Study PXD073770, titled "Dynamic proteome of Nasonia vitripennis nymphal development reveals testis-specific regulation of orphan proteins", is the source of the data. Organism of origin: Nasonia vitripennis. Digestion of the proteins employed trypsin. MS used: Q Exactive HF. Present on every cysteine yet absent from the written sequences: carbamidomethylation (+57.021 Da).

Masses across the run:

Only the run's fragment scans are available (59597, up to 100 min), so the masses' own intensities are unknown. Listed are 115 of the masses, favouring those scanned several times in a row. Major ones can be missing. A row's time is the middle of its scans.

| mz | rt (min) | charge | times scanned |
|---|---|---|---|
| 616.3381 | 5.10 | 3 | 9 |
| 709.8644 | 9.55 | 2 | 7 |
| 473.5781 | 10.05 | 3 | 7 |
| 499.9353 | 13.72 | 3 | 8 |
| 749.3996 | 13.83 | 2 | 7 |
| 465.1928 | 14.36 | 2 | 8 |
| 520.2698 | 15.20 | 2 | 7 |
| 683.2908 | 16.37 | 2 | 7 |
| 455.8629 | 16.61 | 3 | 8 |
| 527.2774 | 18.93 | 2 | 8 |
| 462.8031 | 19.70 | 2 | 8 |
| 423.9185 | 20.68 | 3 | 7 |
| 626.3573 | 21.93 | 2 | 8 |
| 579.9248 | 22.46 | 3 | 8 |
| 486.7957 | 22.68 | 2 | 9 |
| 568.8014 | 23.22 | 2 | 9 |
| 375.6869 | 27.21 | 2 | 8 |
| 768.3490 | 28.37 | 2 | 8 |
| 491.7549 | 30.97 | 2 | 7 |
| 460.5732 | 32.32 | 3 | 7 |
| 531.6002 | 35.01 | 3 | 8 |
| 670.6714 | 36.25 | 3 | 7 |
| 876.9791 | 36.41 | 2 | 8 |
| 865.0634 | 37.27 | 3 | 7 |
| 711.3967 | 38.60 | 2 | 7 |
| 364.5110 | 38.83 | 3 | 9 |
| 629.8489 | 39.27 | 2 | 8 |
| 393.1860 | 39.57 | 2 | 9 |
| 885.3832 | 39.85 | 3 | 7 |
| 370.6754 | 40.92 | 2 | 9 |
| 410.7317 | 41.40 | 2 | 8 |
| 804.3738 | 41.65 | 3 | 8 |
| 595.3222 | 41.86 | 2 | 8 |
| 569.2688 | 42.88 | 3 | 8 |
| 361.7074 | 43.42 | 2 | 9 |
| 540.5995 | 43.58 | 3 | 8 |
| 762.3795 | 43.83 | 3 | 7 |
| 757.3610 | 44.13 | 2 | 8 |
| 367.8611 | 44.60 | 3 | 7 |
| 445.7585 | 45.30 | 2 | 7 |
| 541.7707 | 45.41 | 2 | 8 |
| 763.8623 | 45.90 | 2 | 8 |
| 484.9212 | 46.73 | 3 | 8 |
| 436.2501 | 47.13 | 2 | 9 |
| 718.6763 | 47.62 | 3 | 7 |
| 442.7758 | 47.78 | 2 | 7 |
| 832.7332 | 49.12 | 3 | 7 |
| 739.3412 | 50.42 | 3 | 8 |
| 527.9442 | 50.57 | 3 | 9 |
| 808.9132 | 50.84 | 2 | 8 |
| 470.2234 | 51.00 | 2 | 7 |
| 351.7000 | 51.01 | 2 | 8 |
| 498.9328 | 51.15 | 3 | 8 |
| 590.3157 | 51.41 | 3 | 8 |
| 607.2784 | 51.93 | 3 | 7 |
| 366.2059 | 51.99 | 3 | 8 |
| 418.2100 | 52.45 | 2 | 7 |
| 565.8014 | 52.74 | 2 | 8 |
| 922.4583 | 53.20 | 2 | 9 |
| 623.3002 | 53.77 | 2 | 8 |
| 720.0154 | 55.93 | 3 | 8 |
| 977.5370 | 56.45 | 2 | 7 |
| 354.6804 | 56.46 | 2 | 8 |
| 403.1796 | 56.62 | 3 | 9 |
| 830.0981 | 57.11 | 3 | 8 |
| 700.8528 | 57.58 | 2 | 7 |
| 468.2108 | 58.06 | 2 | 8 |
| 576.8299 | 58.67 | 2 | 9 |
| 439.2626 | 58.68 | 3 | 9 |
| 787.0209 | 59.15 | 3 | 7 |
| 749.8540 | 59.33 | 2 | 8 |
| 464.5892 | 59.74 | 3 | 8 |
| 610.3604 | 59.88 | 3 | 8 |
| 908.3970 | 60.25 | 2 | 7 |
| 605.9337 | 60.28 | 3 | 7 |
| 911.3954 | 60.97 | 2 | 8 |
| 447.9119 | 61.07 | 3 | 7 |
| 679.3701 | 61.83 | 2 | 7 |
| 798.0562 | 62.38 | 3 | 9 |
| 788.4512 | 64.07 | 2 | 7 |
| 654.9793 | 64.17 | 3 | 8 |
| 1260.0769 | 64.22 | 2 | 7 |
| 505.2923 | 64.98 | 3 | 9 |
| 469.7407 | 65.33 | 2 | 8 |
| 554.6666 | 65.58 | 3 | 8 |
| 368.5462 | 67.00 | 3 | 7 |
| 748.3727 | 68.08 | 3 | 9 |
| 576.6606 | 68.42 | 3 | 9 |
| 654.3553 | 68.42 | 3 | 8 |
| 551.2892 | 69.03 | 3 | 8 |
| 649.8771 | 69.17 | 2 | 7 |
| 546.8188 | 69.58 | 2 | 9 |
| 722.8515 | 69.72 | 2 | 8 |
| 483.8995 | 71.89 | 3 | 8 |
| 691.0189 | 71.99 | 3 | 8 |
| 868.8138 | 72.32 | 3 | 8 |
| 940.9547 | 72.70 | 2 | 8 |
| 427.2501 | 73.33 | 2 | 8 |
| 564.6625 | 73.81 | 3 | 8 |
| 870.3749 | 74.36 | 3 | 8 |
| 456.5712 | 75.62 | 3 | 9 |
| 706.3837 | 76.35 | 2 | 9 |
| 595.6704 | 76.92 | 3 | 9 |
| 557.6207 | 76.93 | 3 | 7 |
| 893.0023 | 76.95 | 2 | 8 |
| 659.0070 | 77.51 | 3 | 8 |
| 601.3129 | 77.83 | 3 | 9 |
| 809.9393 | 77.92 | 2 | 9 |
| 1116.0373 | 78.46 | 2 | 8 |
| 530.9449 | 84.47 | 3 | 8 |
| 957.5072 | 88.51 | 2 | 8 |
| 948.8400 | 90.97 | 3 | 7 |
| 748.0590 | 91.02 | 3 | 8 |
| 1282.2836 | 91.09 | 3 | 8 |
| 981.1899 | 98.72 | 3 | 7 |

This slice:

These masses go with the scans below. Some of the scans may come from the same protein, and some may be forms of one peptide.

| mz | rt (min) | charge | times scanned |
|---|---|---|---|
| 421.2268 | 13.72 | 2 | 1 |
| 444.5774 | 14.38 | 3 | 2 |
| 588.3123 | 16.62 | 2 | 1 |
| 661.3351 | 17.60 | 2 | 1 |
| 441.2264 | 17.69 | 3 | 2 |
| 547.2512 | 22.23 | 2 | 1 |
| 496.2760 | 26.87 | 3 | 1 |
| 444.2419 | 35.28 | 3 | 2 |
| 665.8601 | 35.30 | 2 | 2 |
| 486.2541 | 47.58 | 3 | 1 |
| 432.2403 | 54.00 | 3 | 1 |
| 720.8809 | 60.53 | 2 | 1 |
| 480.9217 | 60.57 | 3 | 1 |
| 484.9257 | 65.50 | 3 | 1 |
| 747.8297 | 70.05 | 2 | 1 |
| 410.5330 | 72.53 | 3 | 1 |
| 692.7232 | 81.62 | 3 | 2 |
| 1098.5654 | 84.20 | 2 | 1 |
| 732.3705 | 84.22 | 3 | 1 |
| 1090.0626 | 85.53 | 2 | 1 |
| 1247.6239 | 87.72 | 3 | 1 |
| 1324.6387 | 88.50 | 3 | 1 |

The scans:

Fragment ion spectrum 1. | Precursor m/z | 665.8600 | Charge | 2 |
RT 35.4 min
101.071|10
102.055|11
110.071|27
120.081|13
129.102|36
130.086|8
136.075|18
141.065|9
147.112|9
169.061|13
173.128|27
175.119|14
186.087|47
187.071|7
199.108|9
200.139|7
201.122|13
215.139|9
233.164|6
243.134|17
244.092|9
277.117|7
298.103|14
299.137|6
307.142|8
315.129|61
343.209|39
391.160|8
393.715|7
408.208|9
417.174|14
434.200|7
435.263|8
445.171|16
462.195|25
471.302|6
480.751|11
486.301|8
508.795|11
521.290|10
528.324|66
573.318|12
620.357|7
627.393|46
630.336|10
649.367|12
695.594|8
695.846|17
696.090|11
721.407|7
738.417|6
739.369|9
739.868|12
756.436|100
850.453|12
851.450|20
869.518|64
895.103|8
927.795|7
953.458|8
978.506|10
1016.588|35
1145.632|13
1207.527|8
Fragment annotation: 175.119: y1 +R; 343.209: y3 +PA; 471.302: y4 +K; 528.324: y5 +G; 627.393: y6 +V; 756.436: y7 +E; 869.518: y8 +I; 435.263: y8(2+); 1016.588: y9 +F; 508.795: y9(2+); 1145.632: y10 +E; 573.318: y10(2+); 630.336: y11(2+) +N; 186.087: b2 +AN; 315.129: b3 +E; 462.195: b4 +F; 738.417: y7-H2O; 169.061: b2-NH3; 298.103: b3-NH3; 445.171: b4-NH3; 434.200: a4; 215.139: internal-IE-CO; 243.134: internal-IE; 244.092: internal-NE; 277.117: internal-EF; 391.160: internal-NEF; 102.055: immonium E; 120.081: immonium F
Candidate: ANEFIEVGKPAR, probability 99%

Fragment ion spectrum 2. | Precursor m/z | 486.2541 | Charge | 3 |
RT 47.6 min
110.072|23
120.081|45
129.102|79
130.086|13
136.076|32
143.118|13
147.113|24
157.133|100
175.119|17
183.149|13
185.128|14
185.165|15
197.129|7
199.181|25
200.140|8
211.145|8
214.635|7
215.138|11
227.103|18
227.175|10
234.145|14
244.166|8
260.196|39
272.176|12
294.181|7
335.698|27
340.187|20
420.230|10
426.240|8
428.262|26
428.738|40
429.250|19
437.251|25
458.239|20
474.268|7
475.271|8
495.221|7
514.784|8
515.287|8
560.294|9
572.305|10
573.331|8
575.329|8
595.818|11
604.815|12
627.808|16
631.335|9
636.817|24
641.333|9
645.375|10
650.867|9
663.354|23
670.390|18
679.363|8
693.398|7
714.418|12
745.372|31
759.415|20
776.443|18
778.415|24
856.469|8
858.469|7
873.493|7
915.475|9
Fragment annotation: 147.113: y1 +K; 234.145: y2 +S; 778.415: y7; 915.475: y8 +H; 458.239: y8(2+); 514.784: y9(2+) +I; 636.817: y11(2+) +ED; 185.128: b2 +AI; 129.102: y1-H2O; 130.086: y1-NH3; 714.418: y7-CH4SO; 426.240: y8-CH4SO(2+); 604.815: y11-CH4SO(2+); 627.808: y11-H2O(2+); 157.133: a2; 495.221: internal-EDIH; 110.072: immonium H; 515.287: y9(2+) isotope
Candidate: AIEDIHGLM(ox)NLSK, probability 99%

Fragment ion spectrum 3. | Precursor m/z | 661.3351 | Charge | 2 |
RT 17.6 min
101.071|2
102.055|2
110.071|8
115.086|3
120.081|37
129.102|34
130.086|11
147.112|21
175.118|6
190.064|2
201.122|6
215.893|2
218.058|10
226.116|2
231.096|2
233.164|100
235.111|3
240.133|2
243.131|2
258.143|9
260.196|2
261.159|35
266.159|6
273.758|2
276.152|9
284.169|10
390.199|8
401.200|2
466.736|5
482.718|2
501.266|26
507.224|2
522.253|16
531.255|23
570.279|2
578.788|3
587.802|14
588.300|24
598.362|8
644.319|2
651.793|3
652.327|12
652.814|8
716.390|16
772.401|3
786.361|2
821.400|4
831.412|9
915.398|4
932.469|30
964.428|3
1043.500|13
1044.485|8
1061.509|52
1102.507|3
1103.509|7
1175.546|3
Fragment annotation: 147.112: y1 +K; 276.152: y2 +E; 501.266: y4 +PQ; 588.300: y5 +S; 716.390: y6 +K; 831.412: y7 +D; 932.469: y8 +T; 466.736: y8(2+); 1061.509: y9 +E; 531.255: y9(2+); 587.802: y10(2+) +I; 261.159: b2 +FI; 390.199: b3 +E; 821.400: b7; 1175.546: b10 +PQE; 129.102: y1-H2O; 130.086: y1-NH3; 258.143: y2-H2O; 570.279: y5-H2O; 1043.500: y9-H2O; 1044.485: y9-NH3; 522.253: y9-H2O(2+); 578.788: y10-H2O(2+); 233.164: a2; 652.327: precursor-H2O(2+); 652.814: precursor-NH3(2+); 226.116: internal-PQ; 231.096: internal-ET; 243.131: internal-IE; 101.071: immonium Q; 102.055: immonium E; 120.081: immonium F
Candidate: FIETDKSPQEK, probability 99%

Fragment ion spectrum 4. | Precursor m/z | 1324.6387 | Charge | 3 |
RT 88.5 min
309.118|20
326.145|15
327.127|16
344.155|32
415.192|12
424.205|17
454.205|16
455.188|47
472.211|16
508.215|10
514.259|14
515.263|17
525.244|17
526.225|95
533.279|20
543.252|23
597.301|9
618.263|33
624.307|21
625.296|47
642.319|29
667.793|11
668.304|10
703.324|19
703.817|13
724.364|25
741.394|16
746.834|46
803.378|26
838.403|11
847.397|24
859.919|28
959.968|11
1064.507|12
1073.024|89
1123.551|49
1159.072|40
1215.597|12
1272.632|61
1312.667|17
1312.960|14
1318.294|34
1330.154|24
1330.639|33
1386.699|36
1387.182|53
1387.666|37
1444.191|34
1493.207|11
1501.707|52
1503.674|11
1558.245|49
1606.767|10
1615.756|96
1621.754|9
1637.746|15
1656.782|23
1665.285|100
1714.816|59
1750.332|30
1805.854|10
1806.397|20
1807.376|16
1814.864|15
Fragment annotation: 533.279: y4; 847.397: y7 +AQD; 424.205: y7(2+); 618.263: y11(2+); 667.793: y12(2+) +V; 703.324: y13(2+) +A; 746.834: y14(2+) +S; 803.378: y15(2+) +L; 859.919: y16(2+) +L; 959.968: y18(2+) +SI; 1073.024: y20(2+) +PE; 1123.551: y21(2+) +T; 1159.072: y22(2+) +A; 1215.597: y23(2+) +L; 1272.632: y24(2+) +N; 1330.154: y25(2+) +D; 1386.699: y26(2+) +L; 1444.191: y27(2+) +D; 1501.707: y28(2+) +D; 1558.245: y29(2+) +I; 1615.756: y30(2+) +D; 1665.285: y31(2+) +V; 1714.816: y32(2+) +V; 1750.332: y33(2+) +A; 344.155: b3 +QSQ; 472.211: b4 +Q; 543.252: b5 +A; 642.319: b6 +V; 741.394: b7 +V; 515.263: y4-H2O; 415.192: y7-H2O(2+); 1814.864: y17-NH3; 1064.507: y20-NH3(2+); 1493.207: y28-NH3(2+); 1606.767: y30-H2O(2+); 1656.782: y31-NH3(2+); 1805.854: y34-NH3(2+); 326.145: b3-H2O; 327.127: b3-NH3; 454.205: b4-H2O; 455.188: b4-NH3; 525.244: b5-H2O; 526.225: b5-NH3; 624.307: b6-H2O; 625.296: b6-NH3; 724.364: b7-NH3; 838.403: b8-H2O; 1637.746: b15-NH3; 1318.294: precursor-H2O(3+)
Candidate: QSQQAVVDIDDLDNLATPESILLSAVSGEDAQDRSDR selected as M+1, probability 99%

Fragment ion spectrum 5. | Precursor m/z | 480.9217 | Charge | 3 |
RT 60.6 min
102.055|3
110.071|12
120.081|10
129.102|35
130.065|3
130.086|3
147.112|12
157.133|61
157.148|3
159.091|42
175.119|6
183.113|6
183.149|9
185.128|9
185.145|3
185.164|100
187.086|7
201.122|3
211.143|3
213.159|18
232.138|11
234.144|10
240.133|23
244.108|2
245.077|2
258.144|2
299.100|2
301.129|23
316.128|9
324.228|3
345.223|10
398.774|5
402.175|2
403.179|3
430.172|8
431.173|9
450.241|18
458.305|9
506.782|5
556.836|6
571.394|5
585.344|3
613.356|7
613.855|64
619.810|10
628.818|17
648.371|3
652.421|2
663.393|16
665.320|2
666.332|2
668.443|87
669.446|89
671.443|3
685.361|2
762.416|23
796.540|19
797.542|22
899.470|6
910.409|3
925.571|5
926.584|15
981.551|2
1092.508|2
Relative to scan 2, the neutral mass is about 16.00 Da lighter. The peaks in common include that scan's b2, y1 and y2. Moved by the same mass, divided by the ion's charge: that scan's y7 to 762.416, y8 to 899.470, y8(2+) to 450.241, y9(2+) to 506.782, y11(2+) to 628.818.
Fragment annotation: 147.112: y1 +K; 234.144: y2 +S; 762.416: y7; 899.470: y8 +H; 450.241: y8(2+); 506.782: y9(2+) +I; 628.818: y11(2+) +ED; 685.361: y12(2+) +I; 185.128: b2 +AI; 129.102: y1-H2O; 130.086: y1-NH3; 619.810: y11-H2O(2+); 157.133: a2; 102.055: immonium E; 110.071: immonium H
Candidate: AIEDIHGLMNLSK, probability 99%
Probable second peptide in the scan: LVGGWEKPIIIGR (3+), giving 175.119: y1; 213.159: b2; 232.138: y2; 345.223: y3; 458.305: y4; 571.394: y5; 668.443: y6; 796.540: y7

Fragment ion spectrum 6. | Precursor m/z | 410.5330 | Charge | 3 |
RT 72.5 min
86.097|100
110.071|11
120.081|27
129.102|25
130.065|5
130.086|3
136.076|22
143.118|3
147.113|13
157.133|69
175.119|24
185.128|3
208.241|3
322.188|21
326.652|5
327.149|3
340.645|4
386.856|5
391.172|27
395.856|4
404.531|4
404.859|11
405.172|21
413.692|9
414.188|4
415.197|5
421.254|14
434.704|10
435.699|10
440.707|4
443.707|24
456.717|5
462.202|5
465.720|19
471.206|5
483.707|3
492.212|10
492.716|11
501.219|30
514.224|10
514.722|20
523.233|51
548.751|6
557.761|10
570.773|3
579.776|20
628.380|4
Fragment annotation: 175.119: y1 +R; 322.188: y2 +F; 421.254: y3 +V; 415.197: y6(2+) +LQE(ca); 465.720: y7(2+) +T; 523.233: y8(2+) +D; 579.776: y9(2+) +L; 386.856: y9(3+); 185.128: b2 +AL; 456.717: y7-H2O(2+); 514.224: y8-H2O(2+); 514.722: y8-NH3(2+); 570.773: y9-H2O(2+); 157.133: a2; 404.531: precursor-H2O(3+); 404.859: precursor-NH3(3+); 86.097: immonium L/I; 120.081: immonium F
Candidate: ALDTLQEVFR + a calcium ion in place of two protons (+37.947 Da) (site open), probability 90%

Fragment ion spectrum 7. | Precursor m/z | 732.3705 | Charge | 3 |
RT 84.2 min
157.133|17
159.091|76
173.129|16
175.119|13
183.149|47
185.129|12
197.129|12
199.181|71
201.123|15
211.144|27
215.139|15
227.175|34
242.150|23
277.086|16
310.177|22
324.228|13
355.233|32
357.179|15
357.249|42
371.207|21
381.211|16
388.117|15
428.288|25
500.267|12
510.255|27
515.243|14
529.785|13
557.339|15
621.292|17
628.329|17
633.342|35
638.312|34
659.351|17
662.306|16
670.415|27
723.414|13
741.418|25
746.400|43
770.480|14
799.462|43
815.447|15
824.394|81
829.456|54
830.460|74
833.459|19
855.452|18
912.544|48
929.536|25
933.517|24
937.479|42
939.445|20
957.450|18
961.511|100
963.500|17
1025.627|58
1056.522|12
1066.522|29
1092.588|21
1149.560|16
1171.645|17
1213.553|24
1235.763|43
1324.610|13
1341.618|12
Fragment annotation: 310.177: y2 +YK; 381.211: y3 +A; 510.255: y4 +E; 638.312: y5 +Q; 824.394: y6 +W; 937.479: y7 +L; 1066.522: y8 +E; 1213.553: y9 +M(ox); 1341.618: y10 +Q; 227.175: b2 +LI; 355.233: b3 +Q; 741.418: b7; 621.292: y5-NH3; 1149.560: y9-CH4SO; 662.306: y10-H2O(2+); 723.414: b7-H2O; 199.181: a2; 357.179: internal-QLD; 159.091: immonium W
Candidate: LIQLDSAIQM(ox)ELWQEAYK, probability 99%
Probable second peptide in the scan: SREIFLSQPILLELEAPLK (3+), giving 357.249: y3; 428.288: y4; 670.415: y6; 799.462: y7; 912.544: y8; 961.511: b8; 1025.627: y9; 1171.645: b10; 1235.763: y11

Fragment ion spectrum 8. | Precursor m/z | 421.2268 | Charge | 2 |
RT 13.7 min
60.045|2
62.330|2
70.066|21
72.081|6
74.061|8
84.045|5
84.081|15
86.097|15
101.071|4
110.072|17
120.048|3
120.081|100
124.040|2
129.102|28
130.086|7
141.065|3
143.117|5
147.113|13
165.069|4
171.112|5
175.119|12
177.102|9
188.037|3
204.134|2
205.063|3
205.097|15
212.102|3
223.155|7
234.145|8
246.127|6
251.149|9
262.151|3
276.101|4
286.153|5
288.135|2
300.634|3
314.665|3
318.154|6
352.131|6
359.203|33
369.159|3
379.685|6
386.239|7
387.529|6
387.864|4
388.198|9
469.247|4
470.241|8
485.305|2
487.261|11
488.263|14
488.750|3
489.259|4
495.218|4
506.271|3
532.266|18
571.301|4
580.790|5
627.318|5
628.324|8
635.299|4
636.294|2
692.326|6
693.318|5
Fragment annotation: 147.113: y1 +K; 234.145: y2 +S; 251.149: b2 +HL; 495.218: b4 +ED; 129.102: y1-H2O; 130.086: y1-NH3; 223.155: a2; 60.045: immonium S; 84.045: immonium E-H2O; 84.081: immonium K-NH3; 86.097: immonium L/I; 110.072: immonium H
Candidate: HLEDISK, probability 90%

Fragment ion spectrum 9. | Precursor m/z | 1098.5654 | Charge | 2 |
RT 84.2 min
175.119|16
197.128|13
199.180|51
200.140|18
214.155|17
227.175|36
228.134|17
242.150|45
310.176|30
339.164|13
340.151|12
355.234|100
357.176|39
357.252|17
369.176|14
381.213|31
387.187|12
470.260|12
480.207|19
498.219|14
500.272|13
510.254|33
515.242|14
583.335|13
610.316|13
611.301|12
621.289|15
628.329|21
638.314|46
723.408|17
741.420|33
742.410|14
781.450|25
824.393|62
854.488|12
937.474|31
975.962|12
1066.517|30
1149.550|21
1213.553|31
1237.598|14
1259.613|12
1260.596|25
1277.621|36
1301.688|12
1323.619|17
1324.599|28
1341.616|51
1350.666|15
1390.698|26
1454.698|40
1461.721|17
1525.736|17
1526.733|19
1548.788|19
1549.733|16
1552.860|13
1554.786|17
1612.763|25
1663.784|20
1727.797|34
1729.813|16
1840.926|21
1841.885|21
Fragment annotation: 310.176: y2 +YK; 381.213: y3 +A; 510.254: y4 +E; 638.314: y5 +Q; 824.393: y6 +W; 937.474: y7 +L; 1066.517: y8 +E; 1213.553: y9 +M(ox); 1341.616: y10 +Q; 1454.698: y11 +I; 1525.736: y12 +A; 1612.763: y13 +S; 1727.797: y14 +D; 227.175: b2 +LI; 355.234: b3 +Q; 741.420: b7; 854.488: b8 +I; 621.289: y5-NH3; 1149.550: y9-CH4SO; 1277.621: y10-CH4SO; 1324.599: y10-NH3; 1390.698: y11-CH4SO; 1663.784: y14-CH4SO; 975.962: y16-H2O(2+); 723.408: b7-H2O; 199.180: a2; 214.155: internal-IQ-CO; 242.150: internal-IQ; 357.176: internal-QLD; 387.187: internal-LDSA; 470.260: internal-IQLD; 1526.733: y12 isotope
Candidate: LIQLDSAIQM(ox)ELWQEAYK selected as M+1, probability 99%

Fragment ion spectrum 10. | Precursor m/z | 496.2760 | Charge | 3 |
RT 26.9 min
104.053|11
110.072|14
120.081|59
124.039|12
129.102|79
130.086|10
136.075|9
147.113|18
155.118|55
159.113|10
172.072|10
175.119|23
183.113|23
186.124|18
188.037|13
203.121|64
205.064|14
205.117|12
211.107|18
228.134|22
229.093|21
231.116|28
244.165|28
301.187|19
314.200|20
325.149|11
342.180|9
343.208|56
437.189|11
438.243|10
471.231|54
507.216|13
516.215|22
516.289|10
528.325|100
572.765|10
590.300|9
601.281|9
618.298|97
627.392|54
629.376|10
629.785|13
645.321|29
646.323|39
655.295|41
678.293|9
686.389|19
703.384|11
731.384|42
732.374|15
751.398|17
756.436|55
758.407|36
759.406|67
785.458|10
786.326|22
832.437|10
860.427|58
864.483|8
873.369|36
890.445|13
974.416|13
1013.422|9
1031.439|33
Compared with scan 1, the neutral mass is about 156.10 Da heavier. The peaks in common include that scan's y1, y3, y5, y6 and y7. Shifted by that mass: that scan's b3 to 471.231 (b4 here), b4 to 618.298 (b5 here).
Fragment annotation: 175.119: y1 +R; 343.208: y3 +PA; 528.325: y5 +GK; 627.392: y6 +V; 314.200: y6(2+); 756.436: y7 +E; 471.231: b4; 618.298: b5 +F; 731.384: b6 +I; 860.427: b7 +E; 590.300: a5; 703.384: a6; 120.081: immonium F
Candidate: RANEFIEVGKPAR, probability 99%

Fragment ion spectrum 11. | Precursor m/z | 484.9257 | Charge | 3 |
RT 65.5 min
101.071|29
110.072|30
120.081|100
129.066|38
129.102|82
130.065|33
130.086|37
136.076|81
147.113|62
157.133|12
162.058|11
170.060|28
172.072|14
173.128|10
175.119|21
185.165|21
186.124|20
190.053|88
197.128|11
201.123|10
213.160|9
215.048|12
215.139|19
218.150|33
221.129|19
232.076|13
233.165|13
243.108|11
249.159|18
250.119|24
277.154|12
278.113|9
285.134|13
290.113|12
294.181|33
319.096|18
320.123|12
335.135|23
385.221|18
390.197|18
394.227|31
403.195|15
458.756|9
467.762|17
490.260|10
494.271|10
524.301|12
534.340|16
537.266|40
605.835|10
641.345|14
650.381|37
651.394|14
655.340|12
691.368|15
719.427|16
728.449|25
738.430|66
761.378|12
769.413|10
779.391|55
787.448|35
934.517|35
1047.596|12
Fragment annotation: 147.113: y1 +K; 294.181: y2 +F; 650.381: y6; 787.448: y7 +H; 394.227: y7(2+); 934.517: y8 +F; 467.762: y8(2+); 1047.596: y9 +L; 524.301: y9(2+); 605.835: y10(2+) +Y; 691.368: y12(2+) +GN; 129.066: b2 +AG; 243.108: b3 +N; 129.102: y1-H2O; 130.086: y1-NH3; 277.154: y2-NH3; 385.221: y7-H2O(2+); 458.756: y8-H2O(2+); 101.071: a2; 172.072: internal-GN; 250.119: internal-NY-CO; 278.113: internal-NY; 285.134: internal-FH; 335.135: internal-GNY; 110.072: immonium H; 120.081: immonium F; 136.076: immonium Y
Candidate: AGNYLFHTAALFK, probability 99%

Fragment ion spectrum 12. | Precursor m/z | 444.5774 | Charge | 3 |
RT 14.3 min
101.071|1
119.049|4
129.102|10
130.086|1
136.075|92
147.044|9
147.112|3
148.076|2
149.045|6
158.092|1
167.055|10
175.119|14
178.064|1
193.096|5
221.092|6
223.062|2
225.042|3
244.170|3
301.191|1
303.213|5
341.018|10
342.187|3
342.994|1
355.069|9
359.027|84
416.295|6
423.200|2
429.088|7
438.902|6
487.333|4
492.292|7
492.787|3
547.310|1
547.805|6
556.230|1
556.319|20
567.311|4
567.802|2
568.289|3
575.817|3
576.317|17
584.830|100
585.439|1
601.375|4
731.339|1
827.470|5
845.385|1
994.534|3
Fragment annotation: 175.119: y1 +R; 303.213: y2 +K; 416.295: y3 +L; 487.333: y4 +A; 244.170: y4(2+); 601.375: y5 +N; 301.191: y5(2+); 827.470: y7 +PE; 492.292: y8(2+) +R; 556.319: y9(2+) +Q; 584.830: y10(2+) +G; 221.092: b2 +YG; 731.339: b6; 845.385: b7 +N; 423.200: b7(2+); 158.092: y1-NH3; 547.310: y9-H2O(2+); 547.805: y9-NH3(2+); 575.817: y10-H2O(2+); 576.317: y10-NH3(2+); 193.096: a2; 438.902: precursor-NH3(3+); 342.187: internal-GQR; 101.071: immonium Q; 136.075: immonium Y
Candidate: YGQRPENALKR, probability 99%

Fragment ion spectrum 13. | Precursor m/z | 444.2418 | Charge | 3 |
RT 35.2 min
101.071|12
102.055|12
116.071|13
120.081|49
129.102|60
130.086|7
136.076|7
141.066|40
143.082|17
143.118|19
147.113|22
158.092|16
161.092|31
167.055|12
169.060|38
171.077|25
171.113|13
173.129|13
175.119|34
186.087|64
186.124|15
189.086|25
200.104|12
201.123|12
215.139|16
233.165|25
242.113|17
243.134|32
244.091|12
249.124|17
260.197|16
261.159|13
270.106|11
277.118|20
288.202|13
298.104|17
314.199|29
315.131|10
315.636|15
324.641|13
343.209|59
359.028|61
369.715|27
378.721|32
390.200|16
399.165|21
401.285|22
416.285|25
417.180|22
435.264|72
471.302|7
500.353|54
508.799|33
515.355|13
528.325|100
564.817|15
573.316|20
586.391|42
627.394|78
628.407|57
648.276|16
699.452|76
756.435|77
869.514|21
The same neutral mass as scan 1, at another charge and at about the same time. Recurring here: that scan's y4, y5, y6, y7, y8, y8(2+), y9(2+) and y10(2+).
Fragment annotation: 175.119: y1 +R; 343.209: y3 +PA; 471.302: y4 +K; 528.325: y5 +G; 627.394: y6 +V; 314.199: y6(2+); 756.435: y7 +E; 378.721: y7(2+); 869.514: y8 +I; 435.264: y8(2+); 508.799: y9(2+) +F; 573.316: y10(2+) +E; 186.087: b2 +AN; 315.131: b3 +E; 369.715: y7-H2O(2+); 169.060: b2-NH3; 298.104: b3-NH3; 158.092: a2; 186.124: internal-GK; 215.139: internal-IE-CO; 233.165: internal-FI-CO; 243.134: internal-IE; 244.091: internal-NE; 249.124: internal-EF-CO; 261.159: internal-FI; 277.118: internal-EF; 390.200: internal-EFI; 102.055: immonium E; 120.081: immonium F
Candidate: ANEFIEVGKPAR, probability 99%
Probable second peptide in the scan: DM(ox)RQTVAVGVIK (3+), giving 147.113: y1; 260.197: y2; 416.285: y4; 515.355: y5; 586.391: y6; 648.276: b5

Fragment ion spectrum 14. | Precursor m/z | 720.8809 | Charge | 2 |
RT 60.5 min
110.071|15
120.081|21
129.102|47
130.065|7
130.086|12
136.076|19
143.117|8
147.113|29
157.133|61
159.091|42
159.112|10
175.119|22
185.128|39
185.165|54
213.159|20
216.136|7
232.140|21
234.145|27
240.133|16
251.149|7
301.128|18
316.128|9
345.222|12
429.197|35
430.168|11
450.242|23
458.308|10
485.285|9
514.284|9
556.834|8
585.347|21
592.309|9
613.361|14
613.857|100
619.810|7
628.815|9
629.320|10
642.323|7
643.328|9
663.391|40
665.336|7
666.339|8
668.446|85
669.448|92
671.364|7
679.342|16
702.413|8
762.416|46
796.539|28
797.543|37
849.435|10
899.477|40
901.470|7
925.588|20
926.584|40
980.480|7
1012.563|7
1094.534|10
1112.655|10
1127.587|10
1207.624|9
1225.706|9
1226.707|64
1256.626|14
Same neutral mass as scan 5, at another charge and at about the same time. The peaks in common include scan 5's b2, y1, y2, y7, y8, y8(2+) and y11(2+).
Fragment annotation: 147.113: y1 +K; 234.145: y2 +S; 592.309: y5 +MNL; 762.416: y7 +GL; 899.477: y8 +H; 450.242: y8(2+); 1012.563: y9 +I; 1127.587: y10 +D; 1256.626: y11 +E; 628.815: y11(2+); 185.128: b2 +AI; 429.197: b4 +ED; 679.342: b6 +IH; 849.435: b8 +GL; 980.480: b9 +M; 1094.534: b10 +N; 1207.624: b11 +L; 129.102: y1-H2O; 130.086: y1-NH3; 216.136: y2-H2O; 619.810: y11-H2O(2+); 157.133: a2; 110.071: immonium H; 629.320: y11(2+) isotope
Candidate: AIEDIHGLMNLSK, probability 99%
Probable second peptide in the scan: LVGGWEKPIIIGR (2+), giving 175.119: y1; 213.159: b2; 232.140: y2; 345.222: y3; 458.308: y4; 642.323: b6; 668.446: y6; 796.539: y7; 1225.706: y11

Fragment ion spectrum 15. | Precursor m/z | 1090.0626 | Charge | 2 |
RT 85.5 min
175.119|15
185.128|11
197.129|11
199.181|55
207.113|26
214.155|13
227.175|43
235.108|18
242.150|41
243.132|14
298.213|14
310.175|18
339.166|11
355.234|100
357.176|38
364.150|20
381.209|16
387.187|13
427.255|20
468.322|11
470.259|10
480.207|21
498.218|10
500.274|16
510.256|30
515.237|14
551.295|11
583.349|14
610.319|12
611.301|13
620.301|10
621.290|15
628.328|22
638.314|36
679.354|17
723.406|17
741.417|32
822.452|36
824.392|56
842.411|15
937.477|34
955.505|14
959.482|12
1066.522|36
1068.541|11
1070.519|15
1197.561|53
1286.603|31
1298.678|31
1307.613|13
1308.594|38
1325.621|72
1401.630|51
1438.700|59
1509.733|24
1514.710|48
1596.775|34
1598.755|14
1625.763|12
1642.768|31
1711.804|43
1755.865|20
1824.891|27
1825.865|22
Compared with scan 7, the neutral mass is about 15.98 Da lighter. The peaks in common include scan 7's b7, y2, y3, y4, y5, y6, y7 and y8. Shifted by that mass: that scan's y9 to 1197.561, y10 to 1325.621.
Fragment annotation: 310.175: y2 +YK; 381.209: y3 +A; 510.256: y4 +E; 638.314: y5 +Q; 824.392: y6 +W; 937.477: y7 +L; 1066.522: y8 +E; 1197.561: y9 +M; 1325.621: y10 +Q; 1438.700: y11 +I; 1509.733: y12 +A; 1596.775: y13 +S; 1711.804: y14 +D; 1824.891: y15 +L; 227.175: b2 +LI; 355.234: b3 +Q; 468.322: b4 +L; 583.349: b5 +D; 741.417: b7 +SA; 620.301: y5-H2O; 621.290: y5-NH3; 1307.613: y10-H2O; 1308.594: y10-NH3; 723.406: b7-H2O; 199.181: a2; 185.128: internal-AI; 207.113: internal-AY-CO; 214.155: internal-IQ-CO; 235.108: internal-AY; 242.150: internal-IQ; 243.132: internal-EL; 357.176: internal-QLD; 364.150: internal-EAY; 387.187: internal-LDSA; 470.259: internal-IQLD
Candidate: LIQLDSAIQMELWQEAYK, probability 99%

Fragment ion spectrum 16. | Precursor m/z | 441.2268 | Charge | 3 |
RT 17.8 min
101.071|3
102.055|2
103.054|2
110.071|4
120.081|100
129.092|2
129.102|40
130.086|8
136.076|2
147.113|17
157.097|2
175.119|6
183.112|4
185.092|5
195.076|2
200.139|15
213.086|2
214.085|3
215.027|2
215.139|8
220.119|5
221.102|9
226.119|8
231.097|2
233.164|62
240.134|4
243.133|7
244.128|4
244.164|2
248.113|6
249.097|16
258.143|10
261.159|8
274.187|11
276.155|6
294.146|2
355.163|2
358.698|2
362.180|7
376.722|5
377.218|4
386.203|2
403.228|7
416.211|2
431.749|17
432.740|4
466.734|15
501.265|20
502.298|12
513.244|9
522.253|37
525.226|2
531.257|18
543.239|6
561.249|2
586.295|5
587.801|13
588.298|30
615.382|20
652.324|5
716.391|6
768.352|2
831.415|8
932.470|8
Same neutral mass as scan 3, at another charge and at about the same time. Recurring here: that scan's y4, y5, y6, y7, y8, y8(2+), y9(2+) and y10(2+).
Fragment annotation: 147.113: y1 +K; 276.155: y2 +E; 501.265: y4 +PQ; 588.298: y5 +S; 716.391: y6 +K; 358.698: y6(2+); 831.415: y7 +D; 416.211: y7(2+); 932.470: y8 +T; 466.734: y8(2+); 531.257: y9(2+) +E; 587.801: y10(2+) +I; 261.159: b2 +FI; 129.102: y1-H2O; 130.086: y1-NH3; 258.143: y2-H2O; 386.203: y3-H2O; 522.253: y9-H2O(2+); 233.164: a2; 157.097: internal-SP-CO; 185.092: internal-SP; 213.086: internal-ET-H2O; 215.139: internal-IE-CO; 226.119: internal-PQ; 231.097: internal-ET; 243.133: internal-IE; 244.128: internal-DK; 355.163: internal-PQE; 101.071: immonium Q; 102.055: immonium E; 120.081: immonium F
Candidate: FIETDKSPQEK, probability 99%

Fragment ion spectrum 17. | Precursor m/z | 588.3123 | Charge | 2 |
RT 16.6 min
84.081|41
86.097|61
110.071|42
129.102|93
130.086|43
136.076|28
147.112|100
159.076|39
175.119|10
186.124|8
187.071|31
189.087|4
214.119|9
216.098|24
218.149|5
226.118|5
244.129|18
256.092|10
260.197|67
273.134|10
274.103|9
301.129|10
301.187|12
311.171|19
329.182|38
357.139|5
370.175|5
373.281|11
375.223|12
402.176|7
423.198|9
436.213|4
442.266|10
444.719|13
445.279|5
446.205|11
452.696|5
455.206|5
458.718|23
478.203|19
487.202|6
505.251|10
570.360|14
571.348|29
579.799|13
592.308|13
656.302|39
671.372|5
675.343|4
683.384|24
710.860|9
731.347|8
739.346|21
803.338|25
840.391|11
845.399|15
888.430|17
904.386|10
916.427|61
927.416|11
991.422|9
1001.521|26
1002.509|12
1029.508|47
Compared with scan 12, this peptide measures about 156.10 Da lighter. Shared peaks include scan 12's b6 and b7(2+). Shifted by that mass: scan 12's y2 to 147.112 (y1 here), y3 to 260.197 (y2 here), y5 to 445.279 (y4 here), y7 to 671.372 (y6 here).
Fragment annotation: 147.112: y1 +K; 260.197: y2 +L; 445.279: y4 +NA; 671.372: y6 +PE; 505.251: b4; 731.347: b6 +PE; 423.198: b7(2+) +N; 916.427: b8 +A; 458.718: b8(2+); 1029.508: b9 +L; 129.102: y1-H2O; 130.086: y1-NH3; 888.430: a8; 1001.521: a9; 579.799: precursor-NH3(2+); 84.081: immonium K-NH3; 86.097: immonium L/I; 136.076: immonium Y
Candidate: YGQRPENALK, probability 99%
Probable second peptide in the scan: DASTM(ox)GYM(ox)AAK (2+), giving 187.071: b2; 218.149: y2; 274.103: b3; 656.302: y6; 803.338: y7; 904.386: y8; 991.422: y9

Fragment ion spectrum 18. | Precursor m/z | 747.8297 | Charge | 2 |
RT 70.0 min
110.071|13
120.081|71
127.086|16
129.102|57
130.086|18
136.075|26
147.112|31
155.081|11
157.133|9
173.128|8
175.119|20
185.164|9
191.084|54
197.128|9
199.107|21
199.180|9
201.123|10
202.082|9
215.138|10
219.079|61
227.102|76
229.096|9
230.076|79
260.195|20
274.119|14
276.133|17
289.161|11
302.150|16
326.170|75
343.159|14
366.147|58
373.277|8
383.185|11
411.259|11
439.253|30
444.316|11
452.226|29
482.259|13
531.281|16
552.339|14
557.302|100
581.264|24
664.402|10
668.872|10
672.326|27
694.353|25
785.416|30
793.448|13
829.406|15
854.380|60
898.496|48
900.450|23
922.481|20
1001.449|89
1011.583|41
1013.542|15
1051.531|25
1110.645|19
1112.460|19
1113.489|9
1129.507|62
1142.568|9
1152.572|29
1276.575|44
Fragment annotation: 175.119: y1 +R; 289.161: y2 +N; 452.226: y3 +Y; 581.264: y4 +E; 694.353: y5 +L; 854.380: y6 +C; 1001.449: y7 +F; 1129.507: y8 +Q; 1276.575: y9 +F; 219.079: b2 +M(ox)A; 366.147: b3 +F; 155.081: b2-CH4SO; 302.150: b3-CH4SO; 191.084: a2; 120.081: immonium F; 136.075: immonium Y
Candidate: M(ox)AFQFCLEYNR, probability 99%
Probable second peptide in the scan: DNLTEEEGYALLK (2+), giving 147.112: y1; 230.076: b2; 260.195: y2; 343.159: b3; 373.277: y3; 444.316: y4; 664.402: y6; 793.448: y7; 922.481: y8; 1051.531: y9; 1152.572: y10

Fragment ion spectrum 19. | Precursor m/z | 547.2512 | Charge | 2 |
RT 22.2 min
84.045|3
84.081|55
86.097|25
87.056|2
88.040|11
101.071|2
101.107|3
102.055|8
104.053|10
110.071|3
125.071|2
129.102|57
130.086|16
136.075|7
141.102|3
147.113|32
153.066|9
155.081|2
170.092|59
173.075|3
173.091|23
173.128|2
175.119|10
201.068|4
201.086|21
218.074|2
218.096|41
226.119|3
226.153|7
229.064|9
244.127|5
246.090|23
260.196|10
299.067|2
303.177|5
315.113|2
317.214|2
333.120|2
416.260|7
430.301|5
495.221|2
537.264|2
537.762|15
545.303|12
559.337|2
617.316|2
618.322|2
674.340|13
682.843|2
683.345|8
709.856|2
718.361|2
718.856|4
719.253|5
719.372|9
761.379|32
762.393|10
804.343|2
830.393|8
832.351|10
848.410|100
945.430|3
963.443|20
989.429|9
Fragment annotation: 175.119: y1 +R; 303.177: y2 +Q; 416.260: y3 +L; 545.303: y4 +E; 674.340: y5 +E; 761.379: y6 +S; 848.410: y7 +S; 246.090: b2 +NM; 333.120: b3 +S; 830.393: y7-H2O; 229.064: b2-NH3; 315.113: b3-H2O; 87.056: a1; 218.096: a2; 84.045: immonium E-H2O; 86.097: immonium L/I; 101.071: immonium Q; 102.055: immonium E; 104.053: immonium M
Candidate: NMSSEELQR, probability 99%
Probable second peptide in the scan: KDECEGLLK (2+), giving 147.113: y1; 244.127: b2; 260.196: y2; 430.301: y4; 719.372: y6; 832.351: b7; 945.430: b8; 963.443: y8

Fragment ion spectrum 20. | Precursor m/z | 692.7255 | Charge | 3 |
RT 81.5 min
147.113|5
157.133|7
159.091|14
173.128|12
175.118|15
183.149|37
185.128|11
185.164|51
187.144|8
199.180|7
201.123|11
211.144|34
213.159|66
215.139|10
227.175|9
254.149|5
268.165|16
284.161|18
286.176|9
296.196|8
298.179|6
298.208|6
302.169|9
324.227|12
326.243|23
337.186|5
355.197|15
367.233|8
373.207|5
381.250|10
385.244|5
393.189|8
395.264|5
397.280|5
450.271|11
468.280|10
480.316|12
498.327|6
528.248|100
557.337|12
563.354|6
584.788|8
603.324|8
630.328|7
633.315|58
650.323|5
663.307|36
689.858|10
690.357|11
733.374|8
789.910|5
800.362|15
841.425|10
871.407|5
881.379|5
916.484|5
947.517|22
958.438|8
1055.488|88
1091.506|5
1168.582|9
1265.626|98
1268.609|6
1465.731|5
Fragment annotation: 175.118: y1 +R; 663.307: y5; 800.362: y6 +H; 871.407: y7 +A; 958.438: y8 +S; 1055.488: y9 +P; 528.248: y9(2+); 1168.582: y10 +L; 584.788: y10(2+); 1265.626: y11 +P; 633.315: y11(2+); 689.858: y12(2+) +I; 1465.731: y13 +S; 733.374: y13(2+); 789.910: y14(2+) +L; 213.159: b2 +VL; 326.243: b3 +L; 397.280: b4 +A; 498.327: b5 +T; 480.316: b5-H2O; 185.164: a2; 157.133: internal-LA-CO; 173.128: internal-LS-CO; 183.149: internal-IP-CO; 185.128: internal-LA; 187.144: internal-TL-CO; 199.180: internal-LL-CO; 201.123: internal-LS; 211.144: internal-IP; 215.139: internal-TL; 227.175: internal-LL; 268.165: internal-LAT-H2O; 284.161: internal-TLS-H2O; 286.176: internal-LAT; 302.169: internal-TLS; 324.227: internal-IPL; 373.207: internal-ATLS; 393.189: internal-PSAH; 603.324: internal-PLPSAH; 690.357: y12(2+) isotope
Candidate: VLLATLSIPLPSAHPEFDR, probability 90%

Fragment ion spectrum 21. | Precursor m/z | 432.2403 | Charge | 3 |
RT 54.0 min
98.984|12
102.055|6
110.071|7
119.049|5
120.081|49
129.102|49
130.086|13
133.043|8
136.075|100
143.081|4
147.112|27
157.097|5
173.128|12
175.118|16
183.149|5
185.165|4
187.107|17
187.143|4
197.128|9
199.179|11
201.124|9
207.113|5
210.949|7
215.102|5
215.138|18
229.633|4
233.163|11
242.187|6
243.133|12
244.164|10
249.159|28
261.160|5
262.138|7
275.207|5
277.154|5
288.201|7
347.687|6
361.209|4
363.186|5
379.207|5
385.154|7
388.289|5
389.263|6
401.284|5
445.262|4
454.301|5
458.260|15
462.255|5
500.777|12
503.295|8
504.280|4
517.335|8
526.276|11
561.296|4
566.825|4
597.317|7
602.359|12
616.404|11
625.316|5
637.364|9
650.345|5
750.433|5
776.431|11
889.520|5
Fragment annotation: 147.112: y1 +K; 275.207: y2 +K; 388.289: y3 +L; 517.335: y4 +E; 616.404: y5 +V; 776.431: y6 +C; 889.520: y7 +L; 445.262: y7(2+); 277.154: b2 +YL; 129.102: y1-H2O; 130.086: y1-NH3; 500.777: y8-H2O(2+); 249.159: a2; 102.055: immonium E; 133.043: immonium C(cam); 136.075: immonium Y
Candidate: YLELCVELKK, probability 99%

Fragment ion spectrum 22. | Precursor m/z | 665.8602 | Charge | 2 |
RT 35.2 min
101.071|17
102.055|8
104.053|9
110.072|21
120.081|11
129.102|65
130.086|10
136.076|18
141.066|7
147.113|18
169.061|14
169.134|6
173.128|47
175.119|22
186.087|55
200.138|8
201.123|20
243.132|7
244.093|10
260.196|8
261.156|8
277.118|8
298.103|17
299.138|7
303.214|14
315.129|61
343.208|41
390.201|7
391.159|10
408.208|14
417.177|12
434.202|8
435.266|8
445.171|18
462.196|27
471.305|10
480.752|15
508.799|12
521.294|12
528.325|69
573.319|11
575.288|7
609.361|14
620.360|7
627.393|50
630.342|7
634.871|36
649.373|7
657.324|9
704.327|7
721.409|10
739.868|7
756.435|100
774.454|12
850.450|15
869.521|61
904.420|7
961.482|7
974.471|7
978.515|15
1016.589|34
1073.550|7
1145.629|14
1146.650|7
The same precursor as scan 1 and at about the same time. Recurring here: scan 1's y7, y8, y8(2+), y9, y9(2+), y10, y10(2+) and y11(2+).
Fragment annotation: 175.119: y1 +R; 343.208: y3 +PA; 471.305: y4 +K; 528.325: y5 +G; 627.393: y6 +V; 756.435: y7 +E; 869.521: y8 +I; 435.266: y8(2+); 1016.589: y9 +F; 508.799: y9(2+); 1145.629: y10 +E; 573.319: y10(2+); 630.342: y11(2+) +N; 186.087: b2 +AN; 315.129: b3 +E; 462.196: b4 +F; 575.288: b5 +I; 704.327: b6 +E; 169.061: b2-NH3; 298.103: b3-NH3; 445.171: b4-NH3; 434.202: a4; 243.132: internal-IE; 244.093: internal-NE; 277.118: internal-EF; 390.201: internal-EFI; 391.159: internal-NEF; 102.055: immonium E; 120.081: immonium F
Candidate: ANEFIEVGKPAR, probability 99%

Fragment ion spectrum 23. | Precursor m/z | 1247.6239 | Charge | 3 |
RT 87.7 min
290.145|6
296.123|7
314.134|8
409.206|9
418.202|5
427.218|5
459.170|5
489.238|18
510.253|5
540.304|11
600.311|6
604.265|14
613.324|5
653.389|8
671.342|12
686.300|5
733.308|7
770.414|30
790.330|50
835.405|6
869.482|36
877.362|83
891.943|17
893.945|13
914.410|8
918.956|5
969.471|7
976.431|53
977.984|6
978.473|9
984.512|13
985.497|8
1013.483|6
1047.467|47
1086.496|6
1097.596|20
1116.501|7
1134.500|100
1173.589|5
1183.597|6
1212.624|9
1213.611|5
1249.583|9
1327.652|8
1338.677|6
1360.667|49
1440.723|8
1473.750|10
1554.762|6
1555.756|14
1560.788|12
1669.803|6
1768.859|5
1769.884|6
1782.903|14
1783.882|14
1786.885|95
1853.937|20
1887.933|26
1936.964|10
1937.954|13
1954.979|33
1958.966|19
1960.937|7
Fragment annotation: 290.145: y2 +DR; 418.202: y3 +Q; 489.238: y4 +A; 604.265: y5 +D; 733.308: y6 +E; 790.330: y7 +G; 877.362: y8 +S; 976.431: y9 +V; 1047.467: y10 +A; 1134.500: y11 +S; 1360.667: y13 +LL; 1473.750: y14 +I; 1560.788: y15 +S; 1786.885: y17 +PE; 893.945: y17(2+); 1887.933: y18 +T; 1958.966: y19 +A; 600.311: b5; 671.342: b6 +A; 770.414: b7 +V; 869.482: b8 +V; 984.512: b9 +D; 1097.596: b10 +I; 1212.624: b11 +D; 1327.652: b12 +D; 1440.723: b13 +L; 1555.756: b14 +D; 1669.803: b15 +N; 835.405: b15(2+); 1782.903: b16 +L; 891.943: b16(2+); 1853.937: b17 +A; 1954.979: b18 +T; 977.984: b18(2+); 1783.882: b34(2+); 1116.501: y11-H2O; 1768.859: y17-H2O; 540.304: b10-H2O(2+); 918.956: b17-NH3(2+); 1936.964: b18-H2O; 1937.954: b18-NH3; 969.471: b18-NH3(2+); 1338.677: b25-H2O(2+); 296.123: internal-PES-H2O; 314.134: internal-PES; 427.218: internal-PESI; 459.170: internal-DIDD; 653.389: internal-PESILL
Candidate: KQSQQAVVDIDDLDNLATPESILLSAVSGEDAQDR, probability 99%

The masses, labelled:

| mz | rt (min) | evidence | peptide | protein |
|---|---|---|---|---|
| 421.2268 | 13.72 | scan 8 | HLEDISK | Eukaryotic translation initiation factor 3 subunit A (A0A7M7GFH7) |
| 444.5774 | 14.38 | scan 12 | YGQRPENALKR | Eukaryotic translation initiation factor 3 subunit A (A0A7M7GFH7) |
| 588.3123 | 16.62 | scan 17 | YGQRPENALK | Eukaryotic translation initiation factor 3 subunit A (A0A7M7GFH7) |
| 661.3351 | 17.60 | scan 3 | FIETDKSPQEK | Eukaryotic translation initiation factor 3 subunit A (A0A7M7GFH7) |
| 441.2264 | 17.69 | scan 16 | FIETDKSPQEK | Eukaryotic translation initiation factor 3 subunit A (A0A7M7GFH7) |
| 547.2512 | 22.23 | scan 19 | NMSSEELQR | Eukaryotic translation initiation factor 3 subunit A (A0A7M7GFH7) |
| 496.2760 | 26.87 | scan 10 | RANEFIEVGKPAR | Eukaryotic translation initiation factor 3 subunit A (A0A7M7GFH7) |
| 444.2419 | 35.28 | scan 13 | ANEFIEVGKPAR | Eukaryotic translation initiation factor 3 subunit A (A0A7M7GFH7) |
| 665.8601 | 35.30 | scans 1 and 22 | ANEFIEVGKPAR | Eukaryotic translation initiation factor 3 subunit A (A0A7M7GFH7) |
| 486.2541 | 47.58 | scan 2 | AIEDIHGLM(ox)NLSK | Eukaryotic translation initiation factor 3 subunit A (A0A7M7GFH7) |
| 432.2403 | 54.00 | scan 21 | YLELCVELKK | Eukaryotic translation initiation factor 3 subunit A (A0A7M7GFH7) |
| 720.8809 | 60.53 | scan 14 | AIEDIHGLMNLSK | Eukaryotic translation initiation factor 3 subunit A (A0A7M7GFH7) |
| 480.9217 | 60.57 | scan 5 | AIEDIHGLMNLSK | Eukaryotic translation initiation factor 3 subunit A (A0A7M7GFH7) |
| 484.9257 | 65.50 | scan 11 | AGNYLFHTAALFK | Eukaryotic translation initiation factor 3 subunit A (A0A7M7GFH7) |
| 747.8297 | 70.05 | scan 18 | M(ox)AFQFCLEYNR | Eukaryotic translation initiation factor 3 subunit A (A0A7M7GFH7) |
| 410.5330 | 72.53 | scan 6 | ALDTLQEVFR + a calcium ion in place of two protons (+37.947 Da) (site open) | Eukaryotic translation initiation factor 3 subunit A (A0A7M7GFH7) |
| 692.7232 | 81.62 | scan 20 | VLLATLSIPLPSAHPEFDR | Eukaryotic translation initiation factor 3 subunit A (A0A7M7GFH7) |
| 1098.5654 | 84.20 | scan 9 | LIQLDSAIQM(ox)ELWQEAYK selected as M+1 | Eukaryotic translation initiation factor 3 subunit A (A0A7M7GFH7) |
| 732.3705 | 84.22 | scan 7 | LIQLDSAIQM(ox)ELWQEAYK | Eukaryotic translation initiation factor 3 subunit A (A0A7M7GFH7) |
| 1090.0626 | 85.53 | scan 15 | LIQLDSAIQMELWQEAYK | Eukaryotic translation initiation factor 3 subunit A (A0A7M7GFH7) |
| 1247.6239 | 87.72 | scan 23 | KQSQQAVVDIDDLDNLATPESILLSAVSGEDAQDR | Eukaryotic translation initiation factor 3 subunit A (A0A7M7GFH7) |
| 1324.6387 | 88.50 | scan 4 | QSQQAVVDIDDLDNLATPESILLSAVSGEDAQDRSDR selected as M+1 | Eukaryotic translation initiation factor 3 subunit A (A0A7M7GFH7) |

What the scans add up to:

- Scans 1, 2, 3, 4, 5, 6, 7, 8, 9, 10, 11, 12, 13, 14, 15, 16, 17, 18, 19, 20, 21, 22 and 23: 16 peptides of Eukaryotic translation initiation factor 3 subunit A (100116055, A0A7M7GFH7). These scans cover residues 4-36, 56-65, 108-145, 182-192, 206-212, 236-266, 288-300, 311-319 and 324-353 of its 1083 residues.